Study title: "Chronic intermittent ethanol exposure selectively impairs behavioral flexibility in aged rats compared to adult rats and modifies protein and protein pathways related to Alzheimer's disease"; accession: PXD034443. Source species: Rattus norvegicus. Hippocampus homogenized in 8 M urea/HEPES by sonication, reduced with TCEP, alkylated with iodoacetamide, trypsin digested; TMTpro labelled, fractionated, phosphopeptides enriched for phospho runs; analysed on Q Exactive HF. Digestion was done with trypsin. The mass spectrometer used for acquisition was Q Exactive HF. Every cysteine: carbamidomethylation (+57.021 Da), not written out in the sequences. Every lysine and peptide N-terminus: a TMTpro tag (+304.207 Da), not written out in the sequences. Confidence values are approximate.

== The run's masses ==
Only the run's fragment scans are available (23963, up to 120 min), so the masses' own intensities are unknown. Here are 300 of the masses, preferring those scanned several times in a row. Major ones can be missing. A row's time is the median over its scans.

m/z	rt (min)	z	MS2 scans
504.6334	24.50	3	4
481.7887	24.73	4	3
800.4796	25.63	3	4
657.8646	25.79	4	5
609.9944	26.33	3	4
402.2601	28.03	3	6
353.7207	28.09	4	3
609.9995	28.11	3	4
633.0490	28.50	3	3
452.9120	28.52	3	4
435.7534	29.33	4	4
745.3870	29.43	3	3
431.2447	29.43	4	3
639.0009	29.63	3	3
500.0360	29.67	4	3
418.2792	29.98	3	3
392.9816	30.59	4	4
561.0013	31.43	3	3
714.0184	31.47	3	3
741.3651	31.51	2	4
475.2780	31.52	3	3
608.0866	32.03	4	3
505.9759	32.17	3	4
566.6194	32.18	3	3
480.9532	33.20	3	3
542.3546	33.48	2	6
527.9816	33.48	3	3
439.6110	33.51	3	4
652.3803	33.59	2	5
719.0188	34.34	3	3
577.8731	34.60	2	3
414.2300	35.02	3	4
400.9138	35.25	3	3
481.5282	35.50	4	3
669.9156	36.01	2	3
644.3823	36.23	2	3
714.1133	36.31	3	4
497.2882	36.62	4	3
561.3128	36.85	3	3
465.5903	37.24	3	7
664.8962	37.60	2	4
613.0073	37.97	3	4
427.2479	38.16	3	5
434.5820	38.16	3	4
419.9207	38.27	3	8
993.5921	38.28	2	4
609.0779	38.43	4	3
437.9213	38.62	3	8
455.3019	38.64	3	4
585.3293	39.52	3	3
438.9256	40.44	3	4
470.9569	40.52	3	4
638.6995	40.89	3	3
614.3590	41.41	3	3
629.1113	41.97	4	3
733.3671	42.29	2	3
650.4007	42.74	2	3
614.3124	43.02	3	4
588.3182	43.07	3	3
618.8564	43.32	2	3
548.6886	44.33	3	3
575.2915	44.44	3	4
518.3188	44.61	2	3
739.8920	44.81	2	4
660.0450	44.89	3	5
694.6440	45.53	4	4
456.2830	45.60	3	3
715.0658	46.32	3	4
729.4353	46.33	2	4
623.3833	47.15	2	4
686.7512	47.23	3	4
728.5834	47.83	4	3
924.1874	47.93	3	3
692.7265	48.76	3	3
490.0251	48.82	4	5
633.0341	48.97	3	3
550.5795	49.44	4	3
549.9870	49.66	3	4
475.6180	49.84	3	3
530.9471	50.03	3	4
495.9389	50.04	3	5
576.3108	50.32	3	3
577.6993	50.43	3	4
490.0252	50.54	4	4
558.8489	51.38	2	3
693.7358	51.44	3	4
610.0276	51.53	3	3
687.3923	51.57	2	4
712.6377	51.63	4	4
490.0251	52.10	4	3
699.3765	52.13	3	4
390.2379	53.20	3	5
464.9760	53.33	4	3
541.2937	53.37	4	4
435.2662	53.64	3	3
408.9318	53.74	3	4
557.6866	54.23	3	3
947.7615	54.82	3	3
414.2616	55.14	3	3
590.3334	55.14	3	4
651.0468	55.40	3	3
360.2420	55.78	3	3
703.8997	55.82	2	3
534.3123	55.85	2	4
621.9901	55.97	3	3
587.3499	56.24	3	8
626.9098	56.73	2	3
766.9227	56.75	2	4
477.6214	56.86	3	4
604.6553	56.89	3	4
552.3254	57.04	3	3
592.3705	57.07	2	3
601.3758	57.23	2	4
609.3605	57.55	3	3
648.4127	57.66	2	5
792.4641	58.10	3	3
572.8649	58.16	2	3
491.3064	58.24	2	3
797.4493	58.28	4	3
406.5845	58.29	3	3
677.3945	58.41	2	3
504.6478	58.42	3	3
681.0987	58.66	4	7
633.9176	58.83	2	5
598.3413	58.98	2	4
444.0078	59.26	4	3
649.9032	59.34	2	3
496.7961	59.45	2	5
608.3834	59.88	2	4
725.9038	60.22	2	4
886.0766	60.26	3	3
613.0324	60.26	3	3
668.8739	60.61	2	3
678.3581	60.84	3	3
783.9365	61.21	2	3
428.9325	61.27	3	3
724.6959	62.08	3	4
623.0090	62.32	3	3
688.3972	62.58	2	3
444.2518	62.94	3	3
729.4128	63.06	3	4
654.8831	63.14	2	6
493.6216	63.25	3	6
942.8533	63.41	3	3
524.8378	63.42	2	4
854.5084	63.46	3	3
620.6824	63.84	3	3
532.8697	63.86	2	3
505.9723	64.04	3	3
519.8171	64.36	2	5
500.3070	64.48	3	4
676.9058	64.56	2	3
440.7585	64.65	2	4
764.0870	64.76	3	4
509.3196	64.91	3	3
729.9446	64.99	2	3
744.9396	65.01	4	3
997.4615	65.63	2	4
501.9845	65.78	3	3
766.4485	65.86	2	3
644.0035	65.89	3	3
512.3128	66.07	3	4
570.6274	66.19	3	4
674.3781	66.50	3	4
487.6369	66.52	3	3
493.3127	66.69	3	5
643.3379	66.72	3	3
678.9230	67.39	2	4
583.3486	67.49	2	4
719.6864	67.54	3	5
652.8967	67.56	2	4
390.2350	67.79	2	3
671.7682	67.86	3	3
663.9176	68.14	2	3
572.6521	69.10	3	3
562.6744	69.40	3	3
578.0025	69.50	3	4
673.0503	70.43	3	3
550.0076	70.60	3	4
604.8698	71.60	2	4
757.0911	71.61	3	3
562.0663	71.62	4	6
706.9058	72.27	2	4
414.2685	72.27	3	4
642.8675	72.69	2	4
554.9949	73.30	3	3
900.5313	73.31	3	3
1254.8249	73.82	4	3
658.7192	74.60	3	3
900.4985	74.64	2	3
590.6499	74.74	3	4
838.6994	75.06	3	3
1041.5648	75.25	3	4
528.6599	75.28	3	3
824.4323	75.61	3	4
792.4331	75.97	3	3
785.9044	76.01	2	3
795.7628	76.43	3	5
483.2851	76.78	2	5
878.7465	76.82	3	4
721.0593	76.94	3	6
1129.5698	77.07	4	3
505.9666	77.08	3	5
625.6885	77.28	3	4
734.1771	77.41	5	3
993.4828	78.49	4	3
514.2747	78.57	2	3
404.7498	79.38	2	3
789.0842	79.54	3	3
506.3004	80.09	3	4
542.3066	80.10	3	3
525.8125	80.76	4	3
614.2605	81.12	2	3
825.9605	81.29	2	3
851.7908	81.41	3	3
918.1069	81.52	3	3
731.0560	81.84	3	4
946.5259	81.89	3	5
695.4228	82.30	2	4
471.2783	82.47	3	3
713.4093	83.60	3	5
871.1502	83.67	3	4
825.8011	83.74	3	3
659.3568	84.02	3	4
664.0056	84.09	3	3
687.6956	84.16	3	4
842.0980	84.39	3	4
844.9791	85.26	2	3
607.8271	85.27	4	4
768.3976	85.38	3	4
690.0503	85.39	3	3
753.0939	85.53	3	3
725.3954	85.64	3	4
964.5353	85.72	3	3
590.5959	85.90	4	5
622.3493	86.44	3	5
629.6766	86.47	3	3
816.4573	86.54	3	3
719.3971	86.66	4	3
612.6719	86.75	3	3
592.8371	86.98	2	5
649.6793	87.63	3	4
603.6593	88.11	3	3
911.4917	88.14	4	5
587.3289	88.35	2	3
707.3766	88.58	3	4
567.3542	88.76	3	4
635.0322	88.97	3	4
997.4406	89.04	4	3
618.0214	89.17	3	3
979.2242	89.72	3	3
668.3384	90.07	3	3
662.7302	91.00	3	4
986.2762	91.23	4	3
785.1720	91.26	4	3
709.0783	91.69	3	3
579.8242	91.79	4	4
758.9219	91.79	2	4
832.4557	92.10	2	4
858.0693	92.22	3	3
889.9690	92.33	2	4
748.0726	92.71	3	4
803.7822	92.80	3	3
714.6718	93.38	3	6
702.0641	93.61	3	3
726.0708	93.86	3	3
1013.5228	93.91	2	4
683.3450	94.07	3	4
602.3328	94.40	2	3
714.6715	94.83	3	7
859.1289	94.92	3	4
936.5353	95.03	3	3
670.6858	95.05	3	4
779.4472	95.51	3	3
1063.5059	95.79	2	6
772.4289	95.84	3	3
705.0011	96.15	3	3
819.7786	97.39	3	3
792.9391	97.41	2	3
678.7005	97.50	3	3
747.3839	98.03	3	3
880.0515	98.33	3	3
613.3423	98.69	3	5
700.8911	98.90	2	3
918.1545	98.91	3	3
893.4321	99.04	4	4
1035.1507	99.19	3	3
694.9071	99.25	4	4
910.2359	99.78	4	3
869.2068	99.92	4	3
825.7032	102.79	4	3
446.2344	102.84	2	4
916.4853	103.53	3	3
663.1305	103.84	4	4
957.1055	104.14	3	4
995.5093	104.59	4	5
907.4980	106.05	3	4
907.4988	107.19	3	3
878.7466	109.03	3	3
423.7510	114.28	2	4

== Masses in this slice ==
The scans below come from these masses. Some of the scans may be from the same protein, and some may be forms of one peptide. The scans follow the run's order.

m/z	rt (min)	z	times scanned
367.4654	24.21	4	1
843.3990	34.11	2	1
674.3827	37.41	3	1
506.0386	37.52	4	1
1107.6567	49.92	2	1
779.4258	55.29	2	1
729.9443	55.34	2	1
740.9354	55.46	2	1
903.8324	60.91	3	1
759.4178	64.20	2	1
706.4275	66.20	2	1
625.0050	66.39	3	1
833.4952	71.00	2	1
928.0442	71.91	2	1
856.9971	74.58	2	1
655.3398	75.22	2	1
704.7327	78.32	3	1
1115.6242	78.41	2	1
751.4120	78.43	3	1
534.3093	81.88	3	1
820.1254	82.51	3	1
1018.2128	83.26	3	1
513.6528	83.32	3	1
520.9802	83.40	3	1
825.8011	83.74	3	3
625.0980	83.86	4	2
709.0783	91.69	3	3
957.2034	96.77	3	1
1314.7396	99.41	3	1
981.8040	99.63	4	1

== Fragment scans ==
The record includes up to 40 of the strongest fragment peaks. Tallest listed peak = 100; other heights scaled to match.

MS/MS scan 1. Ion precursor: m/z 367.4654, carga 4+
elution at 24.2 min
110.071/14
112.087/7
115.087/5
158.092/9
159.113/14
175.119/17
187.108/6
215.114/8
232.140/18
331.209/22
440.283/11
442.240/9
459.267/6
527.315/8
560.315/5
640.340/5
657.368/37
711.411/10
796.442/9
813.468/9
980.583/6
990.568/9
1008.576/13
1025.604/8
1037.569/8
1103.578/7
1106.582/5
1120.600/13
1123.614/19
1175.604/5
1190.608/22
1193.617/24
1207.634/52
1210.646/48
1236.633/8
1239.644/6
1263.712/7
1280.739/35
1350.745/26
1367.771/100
Peak labels: y1 = 175.119, y2 = 232.140, y3 = 331.209, y4 = 459.267, y5 = 560.315, y6 = 657.368, y7 = 813.468, b6 = 1008.576, y1-NH3 = 158.092, y2-NH3 = 215.114, y4-NH3 = 442.240, y6-NH3 = 640.340, y7-NH3 = 796.442, b6-H2O = 990.568, a6 = 980.583, R-NH3 immonium = 112.087
Best match: VSYRPTQVGR (firm)
Source protein: Tenascin-R (Tnr, F1LQ63)

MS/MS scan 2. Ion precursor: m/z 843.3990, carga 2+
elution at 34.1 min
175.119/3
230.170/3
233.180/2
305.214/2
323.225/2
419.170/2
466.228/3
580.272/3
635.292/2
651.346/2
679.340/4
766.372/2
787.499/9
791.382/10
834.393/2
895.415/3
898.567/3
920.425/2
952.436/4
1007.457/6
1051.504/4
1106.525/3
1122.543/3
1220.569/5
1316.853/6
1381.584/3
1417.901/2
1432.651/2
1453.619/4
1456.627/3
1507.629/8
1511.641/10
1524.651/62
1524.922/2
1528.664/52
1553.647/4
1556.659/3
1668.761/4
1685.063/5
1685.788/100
Peak labels: y1 = 175.119, y5 = 635.292, y7 = 791.382, y8 = 920.425, y9 = 1007.457, y10 = 1106.525, b2 = 580.272, b3 = 679.340, b4 = 766.372, b5 = 895.415, b6 = 952.436, b7 = 1051.504, b8 = 1122.543, y3-NH3 = 419.170, a3 = 651.346, precursor-H2O++ = 834.393, precursor = 1685.788, cleaved tag = 305.214
Best match: CN[Deamidated]VSEGVAQCTR (firm)
Source protein: Triosephosphate isomerase (Tpi1, P48500)

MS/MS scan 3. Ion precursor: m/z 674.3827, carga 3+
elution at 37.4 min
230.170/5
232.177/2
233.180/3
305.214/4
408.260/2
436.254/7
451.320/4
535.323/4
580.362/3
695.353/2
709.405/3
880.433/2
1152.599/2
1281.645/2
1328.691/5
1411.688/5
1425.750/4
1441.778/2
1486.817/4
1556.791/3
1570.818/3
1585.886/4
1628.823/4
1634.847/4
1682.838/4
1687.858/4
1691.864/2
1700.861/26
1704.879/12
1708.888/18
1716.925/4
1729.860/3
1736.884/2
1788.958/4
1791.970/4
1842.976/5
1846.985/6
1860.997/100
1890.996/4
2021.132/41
Peak labels: y1 = 451.320, y2 = 580.362, y3 = 709.405, y7 = 1486.817, y8 = 1585.886, b1 = 436.254, b2 = 535.323, b3 = 695.353, b5 = 880.433, b7 = 1441.778, b8 = 1570.818, a1 = 408.260, precursor = 2021.132, cleaved tag = 305.214
Best match: MVCANKEEK (good)
Source protein: Glutathione reductase (Gsr, P70619)

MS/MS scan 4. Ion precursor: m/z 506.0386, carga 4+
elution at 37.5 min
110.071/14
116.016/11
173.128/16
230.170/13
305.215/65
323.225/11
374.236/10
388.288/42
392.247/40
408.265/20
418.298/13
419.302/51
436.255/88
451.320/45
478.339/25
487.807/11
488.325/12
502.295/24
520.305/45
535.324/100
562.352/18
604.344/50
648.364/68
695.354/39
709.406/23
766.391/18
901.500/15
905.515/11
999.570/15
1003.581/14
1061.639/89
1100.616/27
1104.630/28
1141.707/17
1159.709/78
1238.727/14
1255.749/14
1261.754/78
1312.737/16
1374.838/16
The same neutral mass as scan 3, at another charge and at about the same time. The peaks in common include that scan's b1, b2, b3, y1 and y3.
Peak labels: y1 = 451.320, y3 = 709.406, y4 = 1141.707, y5 = 1255.749, b1 = 436.255, b2 = 535.324, b3 = 695.354, b4 = 766.391, b6 = 1312.737, y2-H2O = 562.352, y5-NH3 = 1238.727, b6-NH3++ = 648.364, a1 = 408.265, cleaved tag = 305.215
Best match: MVCANKEEK (firm)
Source protein: Glutathione reductase (Gsr, P70619)

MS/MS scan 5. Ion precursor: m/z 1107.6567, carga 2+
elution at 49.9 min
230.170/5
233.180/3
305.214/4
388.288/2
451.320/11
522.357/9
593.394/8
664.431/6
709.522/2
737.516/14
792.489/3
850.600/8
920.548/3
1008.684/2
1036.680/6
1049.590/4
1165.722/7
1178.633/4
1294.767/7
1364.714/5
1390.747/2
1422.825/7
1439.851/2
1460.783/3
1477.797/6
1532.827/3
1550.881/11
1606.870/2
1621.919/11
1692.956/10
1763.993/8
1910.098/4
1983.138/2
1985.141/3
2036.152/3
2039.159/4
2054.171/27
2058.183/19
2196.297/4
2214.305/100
Peak labels: y1 = 451.320, y2 = 522.357, y3 = 593.394, y4 = 664.431, y5 = 792.489, y6 = 920.548, y7 = 1049.590, y8 = 1178.633, y9 = 1364.714, y10 = 1477.797, b1 = 737.516, b2 = 850.600, b3 = 1036.680, b4 = 1165.722, b5 = 1294.767, b6 = 1422.825, b7 = 1550.881, b8 = 1621.919, b9 = 1692.956, b10 = 1763.993, y10-NH3 = 1460.783, a1 = 709.522, a3 = 1008.684, precursor = 2214.305, cleaved tag = 305.214
Best match: KLWEEQQAAAK (firm)
Source protein: Glucosidase 2 subunit beta (Prkcsh, F7EM53)

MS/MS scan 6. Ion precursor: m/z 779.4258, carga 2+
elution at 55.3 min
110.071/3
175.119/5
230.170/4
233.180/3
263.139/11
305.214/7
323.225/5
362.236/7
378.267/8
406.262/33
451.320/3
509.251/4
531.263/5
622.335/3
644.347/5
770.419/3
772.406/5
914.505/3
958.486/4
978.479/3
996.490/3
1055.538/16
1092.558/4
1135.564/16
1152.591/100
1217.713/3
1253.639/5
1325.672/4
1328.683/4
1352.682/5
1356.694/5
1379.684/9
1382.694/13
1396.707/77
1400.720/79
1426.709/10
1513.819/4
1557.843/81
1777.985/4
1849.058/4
Peak labels: y1 = 175.119, y5 = 531.263, y6 = 644.347, y7 = 772.406, y8 = 958.486, y9 = 1055.538, y10 = 1152.591, b1 = 406.262, b5 = 914.505, y10-NH3 = 1135.564, a1 = 378.267, precursor-H2O++ = 770.419, precursor = 1557.843, internal PPWQ = 509.251, internal PPWQL = 622.335, cleaved tag = 305.214
Best match: TPPWQLGGQNR (firm)
Source protein: Cytosolic carboxypeptidase 1 (Agtpbp1, A6KAI4)

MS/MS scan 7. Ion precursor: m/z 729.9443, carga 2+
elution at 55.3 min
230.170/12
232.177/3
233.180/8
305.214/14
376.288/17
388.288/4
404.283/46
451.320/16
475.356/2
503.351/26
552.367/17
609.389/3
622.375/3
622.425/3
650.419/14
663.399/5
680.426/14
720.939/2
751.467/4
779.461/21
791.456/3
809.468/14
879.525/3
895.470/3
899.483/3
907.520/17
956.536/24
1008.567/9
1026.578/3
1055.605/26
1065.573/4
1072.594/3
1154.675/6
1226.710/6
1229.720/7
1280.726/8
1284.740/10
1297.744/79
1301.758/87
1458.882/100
Peak labels: y1 = 451.320, y2 = 552.367, y3 = 680.426, y4 = 809.468, y5 = 956.536, y6 = 1055.605, b1 = 404.283, b2 = 503.351, b3 = 650.419, b4 = 779.461, b5 = 907.520, b6 = 1008.567, y3-NH3 = 663.399, y4-H2O = 791.456, a1 = 376.288, a2 = 475.356, a3 = 622.425, a4 = 751.467, a5 = 879.525, precursor-H2O++ = 720.939, precursor = 1458.882, cleaved tag = 305.214
Best match: VVFEQTK (firm)
Source protein: Triosephosphate isomerase (Tpi1, P48500)

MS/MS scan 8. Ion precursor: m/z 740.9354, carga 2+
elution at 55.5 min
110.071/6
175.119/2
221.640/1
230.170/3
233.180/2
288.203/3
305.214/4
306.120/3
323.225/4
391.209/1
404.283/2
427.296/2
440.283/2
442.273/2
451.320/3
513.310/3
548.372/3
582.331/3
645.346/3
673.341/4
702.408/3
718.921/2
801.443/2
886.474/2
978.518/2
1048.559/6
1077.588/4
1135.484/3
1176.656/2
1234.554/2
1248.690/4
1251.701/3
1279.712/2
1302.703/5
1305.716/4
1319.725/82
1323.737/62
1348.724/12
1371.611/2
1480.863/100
Peak labels: y1 = 451.320, y5 = 978.518, y6 = 1077.588, b1 = 404.283, b4 = 801.443, precursor = 1480.863, cleaved tag = 305.214
Best match: VVFEQTK and a sodium ion in place of a proton (+21.982 Da), position not fixed by the fragments (tentative)
Source protein: Triosephosphate isomerase (Tpi1, P48500), if the peptide is right

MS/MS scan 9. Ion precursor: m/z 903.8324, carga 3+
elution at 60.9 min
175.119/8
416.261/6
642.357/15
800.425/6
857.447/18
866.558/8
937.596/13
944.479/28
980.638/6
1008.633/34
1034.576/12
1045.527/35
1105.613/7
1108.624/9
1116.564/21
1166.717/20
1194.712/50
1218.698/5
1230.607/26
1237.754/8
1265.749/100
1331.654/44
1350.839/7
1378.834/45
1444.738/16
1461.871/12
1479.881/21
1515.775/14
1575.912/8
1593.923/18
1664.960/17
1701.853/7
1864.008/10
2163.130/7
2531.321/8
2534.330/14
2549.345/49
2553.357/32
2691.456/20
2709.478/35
Peak labels: y1 = 175.119, y3 = 416.261, y5 = 642.357, y7 = 800.425, y8 = 857.447, y9 = 944.479, y10 = 1045.527, y11 = 1116.564, y12 = 1230.607, y13 = 1331.654, y14 = 1444.738, y15 = 1515.775, y16 = 1701.853, b2 = 866.558, b3 = 937.596, b4 = 1008.633, b5 = 1194.712, b6 = 1265.749, b7 = 1378.834, b8 = 1479.881, b9 = 1593.923, b10 = 1664.960, b15++ = 1034.576, b8-H2O = 1461.871, b9-H2O = 1575.912, a4 = 980.638, a5 = 1166.717, a6 = 1237.754, a7 = 1350.839, precursor = 2709.478
Best match: KEAAWAITNATSGGTPEQIR (firm)
Source protein: Importin subunit alpha (Kpna6, Q3KR98)

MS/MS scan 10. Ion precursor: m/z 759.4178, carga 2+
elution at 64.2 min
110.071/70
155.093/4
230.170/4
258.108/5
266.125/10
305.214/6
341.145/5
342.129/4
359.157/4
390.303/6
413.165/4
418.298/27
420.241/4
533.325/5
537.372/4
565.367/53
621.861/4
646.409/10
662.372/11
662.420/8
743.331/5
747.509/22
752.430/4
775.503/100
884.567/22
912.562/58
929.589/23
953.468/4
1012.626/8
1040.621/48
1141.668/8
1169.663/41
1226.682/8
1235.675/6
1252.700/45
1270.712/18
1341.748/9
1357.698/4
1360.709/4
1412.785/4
Peak labels: y7 = 743.331, y9 = 953.468, b1 = 418.298, b2 = 565.367, b3 = 662.420, b4 = 775.503, b5 = 912.562, b6 = 1040.621, b7 = 1169.663, b8 = 1270.712, b9 = 1341.748, b10 = 1412.785, b8-H2O = 1252.700, b9-H2O++ = 662.372, a1 = 390.303, a2 = 537.372, a4 = 747.509, a5 = 884.567, a6 = 1012.626, a7 = 1141.668, internal QE = 258.108, internal HQ = 266.125, internal QET-H2O = 341.145, internal QET = 359.157, H immonium = 110.071, cleaved tag = 305.214
Best match: LFPLHQETAAS (firm)
Source protein: Kinesin heavy chain isoform 5A (Kif5a, Q6QLM7)

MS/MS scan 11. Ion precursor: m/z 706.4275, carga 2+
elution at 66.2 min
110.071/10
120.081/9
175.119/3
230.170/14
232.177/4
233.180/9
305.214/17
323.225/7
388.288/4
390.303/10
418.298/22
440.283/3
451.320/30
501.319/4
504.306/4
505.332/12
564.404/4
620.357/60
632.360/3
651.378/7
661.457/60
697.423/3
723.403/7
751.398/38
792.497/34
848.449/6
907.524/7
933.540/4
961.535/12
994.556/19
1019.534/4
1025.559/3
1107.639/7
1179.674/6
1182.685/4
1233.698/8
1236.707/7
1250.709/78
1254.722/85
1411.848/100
Peak labels: y1 = 451.320, y2 = 564.404, y3 = 661.457, y4 = 792.497, y5 = 907.524, y6 = 994.556, b1 = 418.298, b2 = 505.332, b3 = 620.357, b4 = 751.398, b5 = 848.449, b6 = 961.535, a1 = 390.303, a4 = 723.403, a6 = 933.540, precursor-H2O++ = 697.423, precursor = 1411.848, cleaved tag = 305.214
Best match: LSDMPLK (firm)
Source protein: UDP-glucose:glycoprotein glucosyltransferase 1 (Uggt1, Q9JLA3)

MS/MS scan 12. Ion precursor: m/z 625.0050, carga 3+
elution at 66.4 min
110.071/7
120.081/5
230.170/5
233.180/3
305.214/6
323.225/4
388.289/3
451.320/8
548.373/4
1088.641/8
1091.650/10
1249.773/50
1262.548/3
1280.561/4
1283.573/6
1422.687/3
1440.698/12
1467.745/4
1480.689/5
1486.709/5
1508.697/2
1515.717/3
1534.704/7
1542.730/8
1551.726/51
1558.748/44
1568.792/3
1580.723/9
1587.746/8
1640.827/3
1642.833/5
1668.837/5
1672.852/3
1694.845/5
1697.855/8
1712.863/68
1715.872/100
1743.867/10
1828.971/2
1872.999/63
Peak labels: no ion series assigned
Best match: no peptide assigned

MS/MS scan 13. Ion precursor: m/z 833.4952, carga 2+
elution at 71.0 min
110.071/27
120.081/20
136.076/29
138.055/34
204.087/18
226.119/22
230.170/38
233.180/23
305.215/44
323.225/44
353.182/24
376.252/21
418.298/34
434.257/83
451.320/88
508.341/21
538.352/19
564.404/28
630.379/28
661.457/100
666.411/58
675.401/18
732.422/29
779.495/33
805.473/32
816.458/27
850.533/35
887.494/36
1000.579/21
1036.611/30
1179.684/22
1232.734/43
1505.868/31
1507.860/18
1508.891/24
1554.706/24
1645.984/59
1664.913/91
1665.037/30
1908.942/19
Peak labels: y1 = 451.320, y2 = 508.341, y4 = 666.411, y5 = 779.495, y6 = 850.533, y7 = 1036.611, y9 = 1232.734, b1 = 434.257, b3 = 630.379, b4 = 816.458, b5 = 887.494, b6 = 1000.579, cleaved tag = 305.215
Best match: EPVWAIGTGK (firm)
Source protein: Triosephosphate isomerase (Tpi1, P48500)

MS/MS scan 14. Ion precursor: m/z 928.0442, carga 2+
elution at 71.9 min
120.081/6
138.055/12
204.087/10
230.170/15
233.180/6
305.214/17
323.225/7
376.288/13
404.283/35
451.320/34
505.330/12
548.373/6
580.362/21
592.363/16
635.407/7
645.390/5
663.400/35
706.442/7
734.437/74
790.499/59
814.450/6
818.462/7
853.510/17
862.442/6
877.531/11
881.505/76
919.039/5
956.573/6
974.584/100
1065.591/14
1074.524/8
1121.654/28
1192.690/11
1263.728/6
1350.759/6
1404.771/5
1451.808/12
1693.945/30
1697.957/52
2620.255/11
Peak labels: y1 = 451.320, y2 = 580.362, y4 = 790.499, y5 = 877.531, y6 = 974.584, y7 = 1121.654, y8 = 1192.690, y9 = 1263.728, y10 = 1350.759, y11 = 1451.808, b1 = 404.283, b2 = 505.330, b3 = 592.363, b4 = 663.400, b5 = 734.437, b6 = 881.505, b8 = 1065.591, b11 = 1404.771, y6-H2O = 956.573, b4-H2O = 645.390, a1 = 376.288, a4 = 635.407, a5 = 706.442, a6 = 853.510, precursor-H2O++ = 919.039, F immonium = 120.081, cleaved tag = 305.214
Best match: VTSAAFPSPIEK (firm)
Source protein: Ig gamma-1 chain C region (P20759)

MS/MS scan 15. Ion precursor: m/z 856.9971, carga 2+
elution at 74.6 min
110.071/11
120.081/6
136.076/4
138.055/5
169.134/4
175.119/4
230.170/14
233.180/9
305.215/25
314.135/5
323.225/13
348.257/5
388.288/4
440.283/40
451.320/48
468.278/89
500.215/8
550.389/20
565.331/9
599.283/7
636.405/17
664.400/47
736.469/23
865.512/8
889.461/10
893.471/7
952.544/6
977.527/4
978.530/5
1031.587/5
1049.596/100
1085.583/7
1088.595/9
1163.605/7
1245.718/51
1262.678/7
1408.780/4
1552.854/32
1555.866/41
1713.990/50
Peak labels: y1 = 451.320, y2 = 550.389, y3 = 736.469, y4 = 865.512, y5 = 952.544, y6 = 1049.596, y8 = 1245.718, b1 = 468.278, b2 = 565.331, b3 = 664.400, b6 = 977.527, b7 = 1163.605, b8 = 1262.678, y6-H2O = 1031.587, a1 = 440.283, a3 = 636.405, internal PSE = 314.135, internal PSEW = 500.215, internal PSEWV = 599.283, Y immonium = 136.076, cleaved tag = 305.215, b6 isotope = 978.530
Best match: YPVPSEWVK (firm)
Source protein: Stonin-2 (Ston2, D4AB66)

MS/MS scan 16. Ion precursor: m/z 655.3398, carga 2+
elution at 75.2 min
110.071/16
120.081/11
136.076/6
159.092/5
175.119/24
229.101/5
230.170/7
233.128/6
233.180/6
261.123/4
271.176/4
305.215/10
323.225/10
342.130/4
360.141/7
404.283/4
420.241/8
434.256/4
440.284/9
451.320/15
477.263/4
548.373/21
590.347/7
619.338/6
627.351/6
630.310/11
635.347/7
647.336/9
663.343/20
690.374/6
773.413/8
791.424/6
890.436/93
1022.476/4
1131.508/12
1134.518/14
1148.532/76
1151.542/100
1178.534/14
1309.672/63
Peak labels: y1 = 175.119, y5 = 647.336, y7 = 890.436, b1 = 420.241, b2 = 477.263, b3 = 663.343, b6 = 1022.476, y2-NH3 = 271.176, y5-NH3 = 630.310, a3 = 635.347, precursor = 1309.672, internal PMM = 360.141, W immonium = 159.092, cleaved tag = 305.215
Best match: DGWPMMLR (firm)
Source protein: Stonin-2 (Ston2, D4AB66)

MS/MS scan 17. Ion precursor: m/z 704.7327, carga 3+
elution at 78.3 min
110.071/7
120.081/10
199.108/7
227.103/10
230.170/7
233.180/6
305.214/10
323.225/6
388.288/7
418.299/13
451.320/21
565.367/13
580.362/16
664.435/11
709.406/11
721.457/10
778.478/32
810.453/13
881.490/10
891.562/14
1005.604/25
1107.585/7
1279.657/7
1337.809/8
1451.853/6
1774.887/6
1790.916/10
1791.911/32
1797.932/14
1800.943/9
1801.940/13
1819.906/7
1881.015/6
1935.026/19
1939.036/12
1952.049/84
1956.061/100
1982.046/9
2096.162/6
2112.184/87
Peak labels: y1 = 451.320, y2 = 580.362, y3 = 709.406, y4 = 810.453, y5 = 881.490, y7 = 1107.585, b1 = 418.299, b2 = 565.367, b3 = 664.435, b4 = 721.457, b5 = 778.478, b6 = 891.562, b7 = 1005.604, precursor = 2112.184, F immonium = 120.081, cleaved tag = 305.214
Best match: IFVGGLNPEATEEK (firm)
Source protein: Heterogeneous nuclear ribonucleoprotein A/B (Hnrnpab, A6HE59)

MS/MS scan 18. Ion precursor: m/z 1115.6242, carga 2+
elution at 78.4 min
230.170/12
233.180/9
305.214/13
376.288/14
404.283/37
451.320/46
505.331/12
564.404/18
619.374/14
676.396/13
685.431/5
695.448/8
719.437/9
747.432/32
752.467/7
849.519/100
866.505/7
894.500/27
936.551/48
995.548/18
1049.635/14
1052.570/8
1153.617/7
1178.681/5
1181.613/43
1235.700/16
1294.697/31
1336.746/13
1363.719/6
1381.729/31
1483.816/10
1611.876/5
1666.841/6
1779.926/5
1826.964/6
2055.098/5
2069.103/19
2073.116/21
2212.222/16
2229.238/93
Peak labels: y1 = 451.320, y2 = 564.404, y3 = 695.448, y4 = 752.467, y5 = 849.519, y6 = 936.551, y7 = 1049.635, y8 = 1178.681, y9 = 1235.700, y10 = 1336.746, y11 = 1483.816, y13 = 1611.876, y15 = 1826.964, b1 = 404.283, b2 = 505.331, b3 = 619.374, b4 = 676.396, b5 = 747.432, b6 = 894.500, b7 = 995.548, b8 = 1052.570, b9 = 1181.613, b10 = 1294.697, b11 = 1381.729, b14 = 1666.841, b15 = 1779.926, b11-H2O = 1363.719, a1 = 376.288, a5 = 719.437, a6 = 866.505, a9 = 1153.617, cleaved tag = 305.214
Best match: VTNGAFTGEISPGMIK (firm)
Source protein: Triosephosphate isomerase (Tpi1, P48500)

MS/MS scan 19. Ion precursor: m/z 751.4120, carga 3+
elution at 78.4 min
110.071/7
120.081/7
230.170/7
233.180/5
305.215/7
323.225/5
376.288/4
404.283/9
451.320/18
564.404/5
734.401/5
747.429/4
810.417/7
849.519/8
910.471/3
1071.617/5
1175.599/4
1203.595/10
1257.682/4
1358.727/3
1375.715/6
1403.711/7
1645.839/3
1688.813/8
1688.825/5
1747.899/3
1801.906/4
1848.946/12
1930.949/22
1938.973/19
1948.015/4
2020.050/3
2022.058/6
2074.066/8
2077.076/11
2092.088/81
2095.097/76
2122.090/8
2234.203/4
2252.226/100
Relative to scan 18, the neutral mass is about 21.98 Da heavier. The peaks in common include scan 18's b1, b5, y1, y2 and y5. Shifted by that mass: that scan's b9 to 1203.595, b11 to 1403.711, b14 to 1688.825, b15 to 1801.906, y9 to 1257.682.
Peak labels: y1 = 451.320, y2 = 564.404, y5 = 849.519, y9 = 1257.682, y10 = 1358.727, y14 = 1747.899, y15 = 1848.946, b1 = 404.283, b5 = 747.429, b9 = 1203.595, b11 = 1403.711, b14 = 1688.825, b15 = 1801.906, a1 = 376.288, a9 = 1175.599, a11 = 1375.715, precursor = 2252.226, F immonium = 120.081, cleaved tag = 305.215
Best match: VTNGAFTGEISPGMIK with a sodium ion in place of a proton (+21.982 Da) (unlocalised) (good)
Source protein: Triosephosphate isomerase (Tpi1, P48500)

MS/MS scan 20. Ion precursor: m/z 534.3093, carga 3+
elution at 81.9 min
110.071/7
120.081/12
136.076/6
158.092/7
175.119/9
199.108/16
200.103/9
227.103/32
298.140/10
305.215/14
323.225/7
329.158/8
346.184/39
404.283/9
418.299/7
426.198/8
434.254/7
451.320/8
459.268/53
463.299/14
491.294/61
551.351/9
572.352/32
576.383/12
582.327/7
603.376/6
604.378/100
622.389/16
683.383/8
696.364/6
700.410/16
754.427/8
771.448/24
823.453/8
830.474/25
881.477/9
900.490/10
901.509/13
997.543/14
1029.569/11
Peak labels: y1 = 175.119, y4 = 346.184, y5 = 459.268, y6 = 572.352, y7 = 700.410, y8 = 771.448, y9 = 900.490, y10 = 997.543, b1 = 491.294, b2 = 604.378, b4 = 830.474, b5 = 901.509, b6 = 1029.569, y1-NH3 = 158.092, y4-NH3 = 329.158, y7-NH3 = 683.383, y8-NH3 = 754.427, a1 = 463.299, a2 = 576.383, internal PE-CO = 199.108, internal AQ = 200.103, internal PE = 227.103, internal PEA = 298.140, internal PEAQ = 426.198, cleaved tag = 305.215
Best match: WIPEAQILGGGR (firm)
Source protein: Myotubularin-related protein 12 (Mtmr12, Q5FVM6)

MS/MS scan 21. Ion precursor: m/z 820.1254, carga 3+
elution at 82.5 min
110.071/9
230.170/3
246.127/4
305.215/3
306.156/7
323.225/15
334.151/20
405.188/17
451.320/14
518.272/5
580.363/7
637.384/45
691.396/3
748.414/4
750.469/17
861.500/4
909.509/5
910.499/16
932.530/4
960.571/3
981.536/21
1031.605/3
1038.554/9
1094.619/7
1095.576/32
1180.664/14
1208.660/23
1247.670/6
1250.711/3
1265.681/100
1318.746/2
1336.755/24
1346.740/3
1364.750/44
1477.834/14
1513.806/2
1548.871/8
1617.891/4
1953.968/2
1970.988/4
Peak labels: y1 = 451.320, y2 = 580.363, y3 = 637.384, y4 = 750.469, y5 = 910.499, y6 = 981.536, y7 = 1094.619, y9 = 1250.711, b6 = 909.509, b7 = 1038.554, b8 = 1095.576, b9 = 1208.660, b10 = 1265.681, b11 = 1364.750, b12 = 1477.834, b13 = 1548.871, b10-H2O = 1247.670, b11-H2O = 1346.740, a9 = 1180.664, a11 = 1336.755, H immonium = 110.071, cleaved tag = 305.215
Best match: VN[Ammonia-loss]HALSEGLGVIACIGEK (fair)
Source protein: Triosephosphate isomerase (Tpi1, P48500), if the peptide is right

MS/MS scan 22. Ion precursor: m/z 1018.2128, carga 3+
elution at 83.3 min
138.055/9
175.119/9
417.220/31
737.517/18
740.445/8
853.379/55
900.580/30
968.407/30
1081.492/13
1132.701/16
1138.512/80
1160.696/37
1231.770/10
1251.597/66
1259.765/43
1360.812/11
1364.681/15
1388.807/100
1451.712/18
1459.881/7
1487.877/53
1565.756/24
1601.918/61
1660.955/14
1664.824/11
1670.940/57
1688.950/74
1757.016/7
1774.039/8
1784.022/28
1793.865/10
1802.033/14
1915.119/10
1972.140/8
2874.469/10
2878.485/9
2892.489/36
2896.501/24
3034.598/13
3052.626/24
Peak labels: y1 = 175.119, y3 = 417.220, y7 = 853.379, y8 = 968.407, y9 = 1081.492, y10 = 1138.512, y11 = 1251.597, y12 = 1364.681, y13 = 1451.712, y14 = 1565.756, y15 = 1664.824, y16 = 1793.865, b1 = 737.517, b2 = 900.580, b4 = 1160.696, b5 = 1259.765, b6 = 1388.807, b7 = 1487.877, b8 = 1601.918, b9 = 1688.950, b10 = 1802.033, b11 = 1915.119, b12 = 1972.140, b9-H2O = 1670.940, b10-H2O = 1784.022, a4 = 1132.701, a5 = 1231.770, a6 = 1360.812, a7 = 1459.881, a9 = 1660.955, a10 = 1774.039, precursor = 3052.626
Best match: KYPYVEVNSILGIDSAYDQNR (firm)
Source protein: UDP-glucose:glycoprotein glucosyltransferase 1 (Uggt1, Q9JLA3)

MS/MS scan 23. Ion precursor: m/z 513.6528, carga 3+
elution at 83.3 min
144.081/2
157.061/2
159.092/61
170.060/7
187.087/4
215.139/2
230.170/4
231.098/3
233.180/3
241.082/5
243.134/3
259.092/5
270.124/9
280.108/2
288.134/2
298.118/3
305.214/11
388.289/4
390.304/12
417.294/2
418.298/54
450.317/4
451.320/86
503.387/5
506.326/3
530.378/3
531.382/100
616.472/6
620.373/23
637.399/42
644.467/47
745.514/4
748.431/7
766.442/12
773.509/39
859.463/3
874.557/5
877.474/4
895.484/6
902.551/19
Peak labels: y1 = 451.320, y2 = 637.399, y3 = 766.442, y4 = 895.484, b1 = 418.298, b2 = 531.382, b3 = 644.467, b4 = 773.509, b5 = 902.551, y2-NH3 = 620.373, y3-H2O = 748.431, y4-H2O = 877.474, a1 = 390.304, a2 = 503.387, a3 = 616.472, a4 = 745.514, a5 = 874.557, internal IE-CO = 215.139, internal EE-CO = 231.098, internal EE-H2O = 241.082, internal IE = 243.134, internal EE = 259.092, W immonium = 159.092, cleaved tag = 305.214
Best match: ILIEEWK (firm)
Source protein: Glucosidase 2 subunit beta (Prkcsh, F7EM53)

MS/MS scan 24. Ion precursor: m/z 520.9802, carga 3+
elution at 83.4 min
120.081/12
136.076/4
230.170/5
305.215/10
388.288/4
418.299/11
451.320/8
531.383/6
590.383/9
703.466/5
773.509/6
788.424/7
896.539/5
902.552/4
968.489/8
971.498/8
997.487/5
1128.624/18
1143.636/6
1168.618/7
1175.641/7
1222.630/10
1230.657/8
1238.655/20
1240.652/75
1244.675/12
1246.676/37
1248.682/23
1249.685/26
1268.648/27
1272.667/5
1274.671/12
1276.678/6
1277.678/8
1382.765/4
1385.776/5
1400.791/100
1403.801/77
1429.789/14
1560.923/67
Peak labels: y1 = 451.320, y3 = 788.424, y6 = 1143.636, b1 = 418.299, b2 = 531.383, b4 = 773.509, precursor = 1560.923, cleaved tag = 305.215
Best match: ILIEEWK with a sodium ion in place of a proton (+21.982 Da) (unlocalised) (tentative)
Source protein: Glucosidase 2 subunit beta (Prkcsh, F7EM53), if the peptide is right

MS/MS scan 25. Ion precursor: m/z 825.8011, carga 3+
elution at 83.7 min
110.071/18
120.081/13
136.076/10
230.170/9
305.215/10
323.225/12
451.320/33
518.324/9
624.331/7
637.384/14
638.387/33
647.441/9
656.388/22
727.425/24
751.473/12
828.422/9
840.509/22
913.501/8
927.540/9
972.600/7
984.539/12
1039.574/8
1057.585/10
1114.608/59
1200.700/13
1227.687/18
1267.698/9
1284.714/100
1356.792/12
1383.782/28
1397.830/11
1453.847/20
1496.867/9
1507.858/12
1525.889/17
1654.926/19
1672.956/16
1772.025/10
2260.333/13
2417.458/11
Peak labels: y1 = 451.320, y3 = 637.384, b2 = 518.324, H immonium = 110.071, cleaved tag = 305.215
Best match: VNHALSEGLGVIACIGEK (tentative)
Source protein: Triosephosphate isomerase (Tpi1, P48500), if the peptide is right

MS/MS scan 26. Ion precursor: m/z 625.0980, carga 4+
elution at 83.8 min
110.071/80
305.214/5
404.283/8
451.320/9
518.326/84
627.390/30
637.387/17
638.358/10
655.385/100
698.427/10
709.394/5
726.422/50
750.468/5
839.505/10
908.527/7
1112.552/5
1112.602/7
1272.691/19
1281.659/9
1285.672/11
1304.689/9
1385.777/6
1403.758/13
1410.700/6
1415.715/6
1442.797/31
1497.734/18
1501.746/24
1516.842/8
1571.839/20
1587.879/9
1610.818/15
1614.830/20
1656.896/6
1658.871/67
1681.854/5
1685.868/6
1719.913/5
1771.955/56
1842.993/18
Peak labels: no ion series assigned
Best match: unidentified

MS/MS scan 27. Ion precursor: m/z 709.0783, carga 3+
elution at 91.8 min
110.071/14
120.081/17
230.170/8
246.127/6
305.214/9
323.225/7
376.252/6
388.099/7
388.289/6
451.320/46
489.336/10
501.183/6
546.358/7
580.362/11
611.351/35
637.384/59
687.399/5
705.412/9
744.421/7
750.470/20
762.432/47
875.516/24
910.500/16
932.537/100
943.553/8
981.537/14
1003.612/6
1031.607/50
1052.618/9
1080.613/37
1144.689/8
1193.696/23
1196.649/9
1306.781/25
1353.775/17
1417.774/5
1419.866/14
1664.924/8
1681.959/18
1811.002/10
Peak labels: y1 = 451.320, y2 = 580.362, y3 = 637.384, y4 = 750.470, y5 = 910.500, y6 = 981.537, y8 = 1193.696, b1 = 376.252, b2 = 489.336, b4 = 705.412, b5 = 762.432, b6 = 875.516, b7 = 932.537, b8 = 1031.607, b9 = 1144.689, b4-H2O = 687.399, b5-H2O = 744.421, a8 = 1003.612, cleaved tag = 305.214
Best match: ALSEGLGVIACIGEK (firm)
Source protein: Triosephosphate isomerase (Tpi1, P48500)

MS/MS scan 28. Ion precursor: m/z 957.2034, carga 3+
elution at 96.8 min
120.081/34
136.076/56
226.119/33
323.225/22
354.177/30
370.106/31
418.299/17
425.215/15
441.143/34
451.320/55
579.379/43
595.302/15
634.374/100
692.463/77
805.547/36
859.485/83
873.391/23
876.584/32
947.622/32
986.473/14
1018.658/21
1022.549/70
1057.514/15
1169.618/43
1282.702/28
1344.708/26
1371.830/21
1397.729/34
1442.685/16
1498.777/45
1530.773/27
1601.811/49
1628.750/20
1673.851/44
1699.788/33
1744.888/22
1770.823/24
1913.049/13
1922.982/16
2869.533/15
Peak labels: y1 = 451.320, y2 = 579.379, y3 = 692.463, y4 = 805.547, y5 = 876.584, y6 = 947.622, y7 = 1018.658, y10 = 1371.830, b1 = 418.299, b3 = 634.374, b5 = 859.485, b6 = 1022.549, b7 = 1169.618, b8 = 1282.702, b9 = 1397.729, b10 = 1498.777, b14 = 1922.982, internal PQ = 226.119, internal PQQ = 354.177, internal PQQA = 425.215, F immonium = 120.081, Y immonium = 136.076
Best match: ITDPQYFLDTPQQAAAILQK (firm)
Source protein: Putative hydroxypyruvate isomerase (Hyi, F1LZJ4)

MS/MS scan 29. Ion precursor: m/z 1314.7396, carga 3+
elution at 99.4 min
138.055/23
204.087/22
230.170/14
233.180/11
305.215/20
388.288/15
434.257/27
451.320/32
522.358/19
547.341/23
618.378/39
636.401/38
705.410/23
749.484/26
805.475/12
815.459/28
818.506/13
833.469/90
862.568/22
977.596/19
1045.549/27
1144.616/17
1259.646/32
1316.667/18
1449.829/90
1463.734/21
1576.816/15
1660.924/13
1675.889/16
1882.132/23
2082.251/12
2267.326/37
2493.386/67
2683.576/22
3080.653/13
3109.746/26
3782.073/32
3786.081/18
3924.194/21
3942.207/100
Peak labels: y1 = 451.320, y2 = 522.358, y3 = 636.401, y4 = 749.484, y5 = 862.568, y6 = 977.596, y10 = 1449.829, y11 = 1882.132, y13 = 2082.251, y16 = 2267.326, y20 = 2683.576, y24 = 3109.746, b1 = 434.257, b2 = 547.341, b3 = 618.378, b4 = 705.410, b5 = 833.469, b7 = 1045.549, b8 = 1144.616, b9 = 1259.646, b10 = 1316.667, b11 = 1463.734, b12 = 1576.816, b13 = 1675.889, b19 = 2493.386, b24 = 3080.653, b5-H2O = 815.459, a5 = 805.475, precursor = 3942.207, cleaved tag = 305.215
Best match: ELASQPDVDGFLVGGASLKPEFVDIINAK (firm)
Source protein: Triosephosphate isomerase (Tpi1, P48500)

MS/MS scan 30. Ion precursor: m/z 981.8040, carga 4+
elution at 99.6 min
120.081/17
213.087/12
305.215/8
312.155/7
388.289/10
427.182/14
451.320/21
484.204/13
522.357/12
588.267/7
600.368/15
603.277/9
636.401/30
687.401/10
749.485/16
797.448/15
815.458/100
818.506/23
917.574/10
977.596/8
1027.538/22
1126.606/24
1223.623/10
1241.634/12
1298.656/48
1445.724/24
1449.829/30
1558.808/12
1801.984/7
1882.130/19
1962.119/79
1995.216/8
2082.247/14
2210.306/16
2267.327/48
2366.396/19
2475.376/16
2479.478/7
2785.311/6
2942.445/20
Against scan 29, the neutral mass is about 18.01 Da lighter. Recurring here: scan 29's y2, y3, y4, y6, y10, y11, y13 and y16. Shifted by that mass: that scan's b3 to 600.368, b4 to 687.401, b5 to 815.458, b7 to 1027.538, b8 to 1126.606.
Peak labels: y1 = 451.320, y2 = 522.357, y3 = 636.401, y4 = 749.485, y6 = 977.596, y10 = 1449.829, y11 = 1882.130, y12 = 1995.216, y13 = 2082.247, y15 = 2210.306, y16 = 2267.327, y17 = 2366.396, y18 = 2479.478, b3 = 600.368, b4 = 687.401, b5 = 815.458, b7 = 1027.538, b8 = 1126.606, b9 = 1241.634, b10 = 1298.656, b11 = 1445.724, b12 = 1558.808, b19 = 2475.376, b5-H2O = 797.448, b9-H2O = 1223.623, internal PD = 213.087, internal PDV = 312.155, internal PDVD = 427.182, internal PDVDG = 484.204, internal PEFVD = 588.267, F immonium = 120.081, cleaved tag = 305.215
Best match: E[Dehydrated]LASQPDVDGFLVGGASLKPEFVDIINAK (good)
Source protein: Triosephosphate isomerase (Tpi1, P48500)

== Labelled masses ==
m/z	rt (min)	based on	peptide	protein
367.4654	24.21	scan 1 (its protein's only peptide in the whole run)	VSYRPTQVGR	Tnr (rests on one peptide)
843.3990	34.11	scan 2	CN[Deamidated]VSEGVAQCTR	Tpi1
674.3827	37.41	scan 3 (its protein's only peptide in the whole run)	MVCANKEEK	Gsr (rests on one peptide)
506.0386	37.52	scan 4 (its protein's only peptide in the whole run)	MVCANKEEK	Gsr (rests on one peptide)
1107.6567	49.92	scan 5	KLWEEQQAAAK	Prkcsh
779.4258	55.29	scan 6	TPPWQLGGQNR	Agtpbp1
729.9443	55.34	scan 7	VVFEQTK	Tpi1
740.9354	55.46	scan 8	VVFEQTK plus a sodium ion in place of a proton (+21.982 Da), site not determined (only a guess)	Tpi1, if the peptide is right
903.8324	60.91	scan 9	KEAAWAITNATSGGTPEQIR	Kpna6
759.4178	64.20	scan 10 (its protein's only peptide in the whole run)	LFPLHQETAAS	Kif5a (rests on one peptide)
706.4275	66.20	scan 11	LSDMPLK	Uggt1
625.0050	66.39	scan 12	unlabelled	-
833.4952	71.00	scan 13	EPVWAIGTGK	Tpi1
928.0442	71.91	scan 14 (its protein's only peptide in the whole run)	VTSAAFPSPIEK	Ig gamma-1 chain C region (P20759) (rests on one peptide)
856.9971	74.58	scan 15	YPVPSEWVK	Ston2
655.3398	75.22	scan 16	DGWPMMLR	Ston2
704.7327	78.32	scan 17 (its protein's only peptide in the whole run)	IFVGGLNPEATEEK	Hnrnpab (rests on one peptide)
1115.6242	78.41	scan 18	VTNGAFTGEISPGMIK	Tpi1
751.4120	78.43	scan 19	VTNGAFTGEISPGMIK, carrying a sodium ion in place of a proton (+21.982 Da) at an undetermined site	Tpi1
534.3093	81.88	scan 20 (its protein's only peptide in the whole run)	WIPEAQILGGGR	Mtmr12 (rests on one peptide)
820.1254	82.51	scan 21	VN[Ammonia-loss]HALSEGLGVIACIGEK (uncertain)	Tpi1, if the peptide is right
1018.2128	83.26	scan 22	KYPYVEVNSILGIDSAYDQNR	Uggt1
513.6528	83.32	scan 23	ILIEEWK	Prkcsh
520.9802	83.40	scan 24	ILIEEWK with a sodium ion in place of a proton (+21.982 Da); the site is not settled (only a guess)	Prkcsh, if the peptide is right
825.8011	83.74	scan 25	VNHALSEGLGVIACIGEK (uncertain)	Tpi1, if the peptide is right
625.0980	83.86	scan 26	unlabelled	-
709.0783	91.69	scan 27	ALSEGLGVIACIGEK	Tpi1
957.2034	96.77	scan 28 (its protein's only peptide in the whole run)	ITDPQYFLDTPQQAAAILQK	Hyi (rests on one peptide)
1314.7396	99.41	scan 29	ELASQPDVDGFLVGGASLKPEFVDIINAK	Tpi1
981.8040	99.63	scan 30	E[Dehydrated]LASQPDVDGFLVGGASLKPEFVDIINAK	Tpi1

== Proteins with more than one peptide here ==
- Scans 2, 7, 13, 18, 19, 27, 29 and 30: 6 peptides of Triosephosphate isomerase (Tpi1, P48500). These scans cover residues 70-85, 117-131, 143-149, 166-175, 195-206 and 220-248 of its 249 residues. Scans 8, 21 and 25 may belong here too.
- Scans 5 and 23: 2 peptides of Glucosidase 2 subunit beta (Prkcsh, F7EM53). These scans cover residues 142-148 and 195-205 of its 525 residues. Scan 24 may belong here too.
- Scans 11 and 22: 2 peptides of UDP-glucose:glycoprotein glucosyltransferase 1 (Uggt1, Q9JLA3). These scans cover residues 596-616 and 1028-1034 of its 1551 residues.
- Scans 15 and 16: 2 peptides of Stonin-2 (Ston2, D4AB66). These scans cover residues 423-430 and 729-737 of its 895 residues.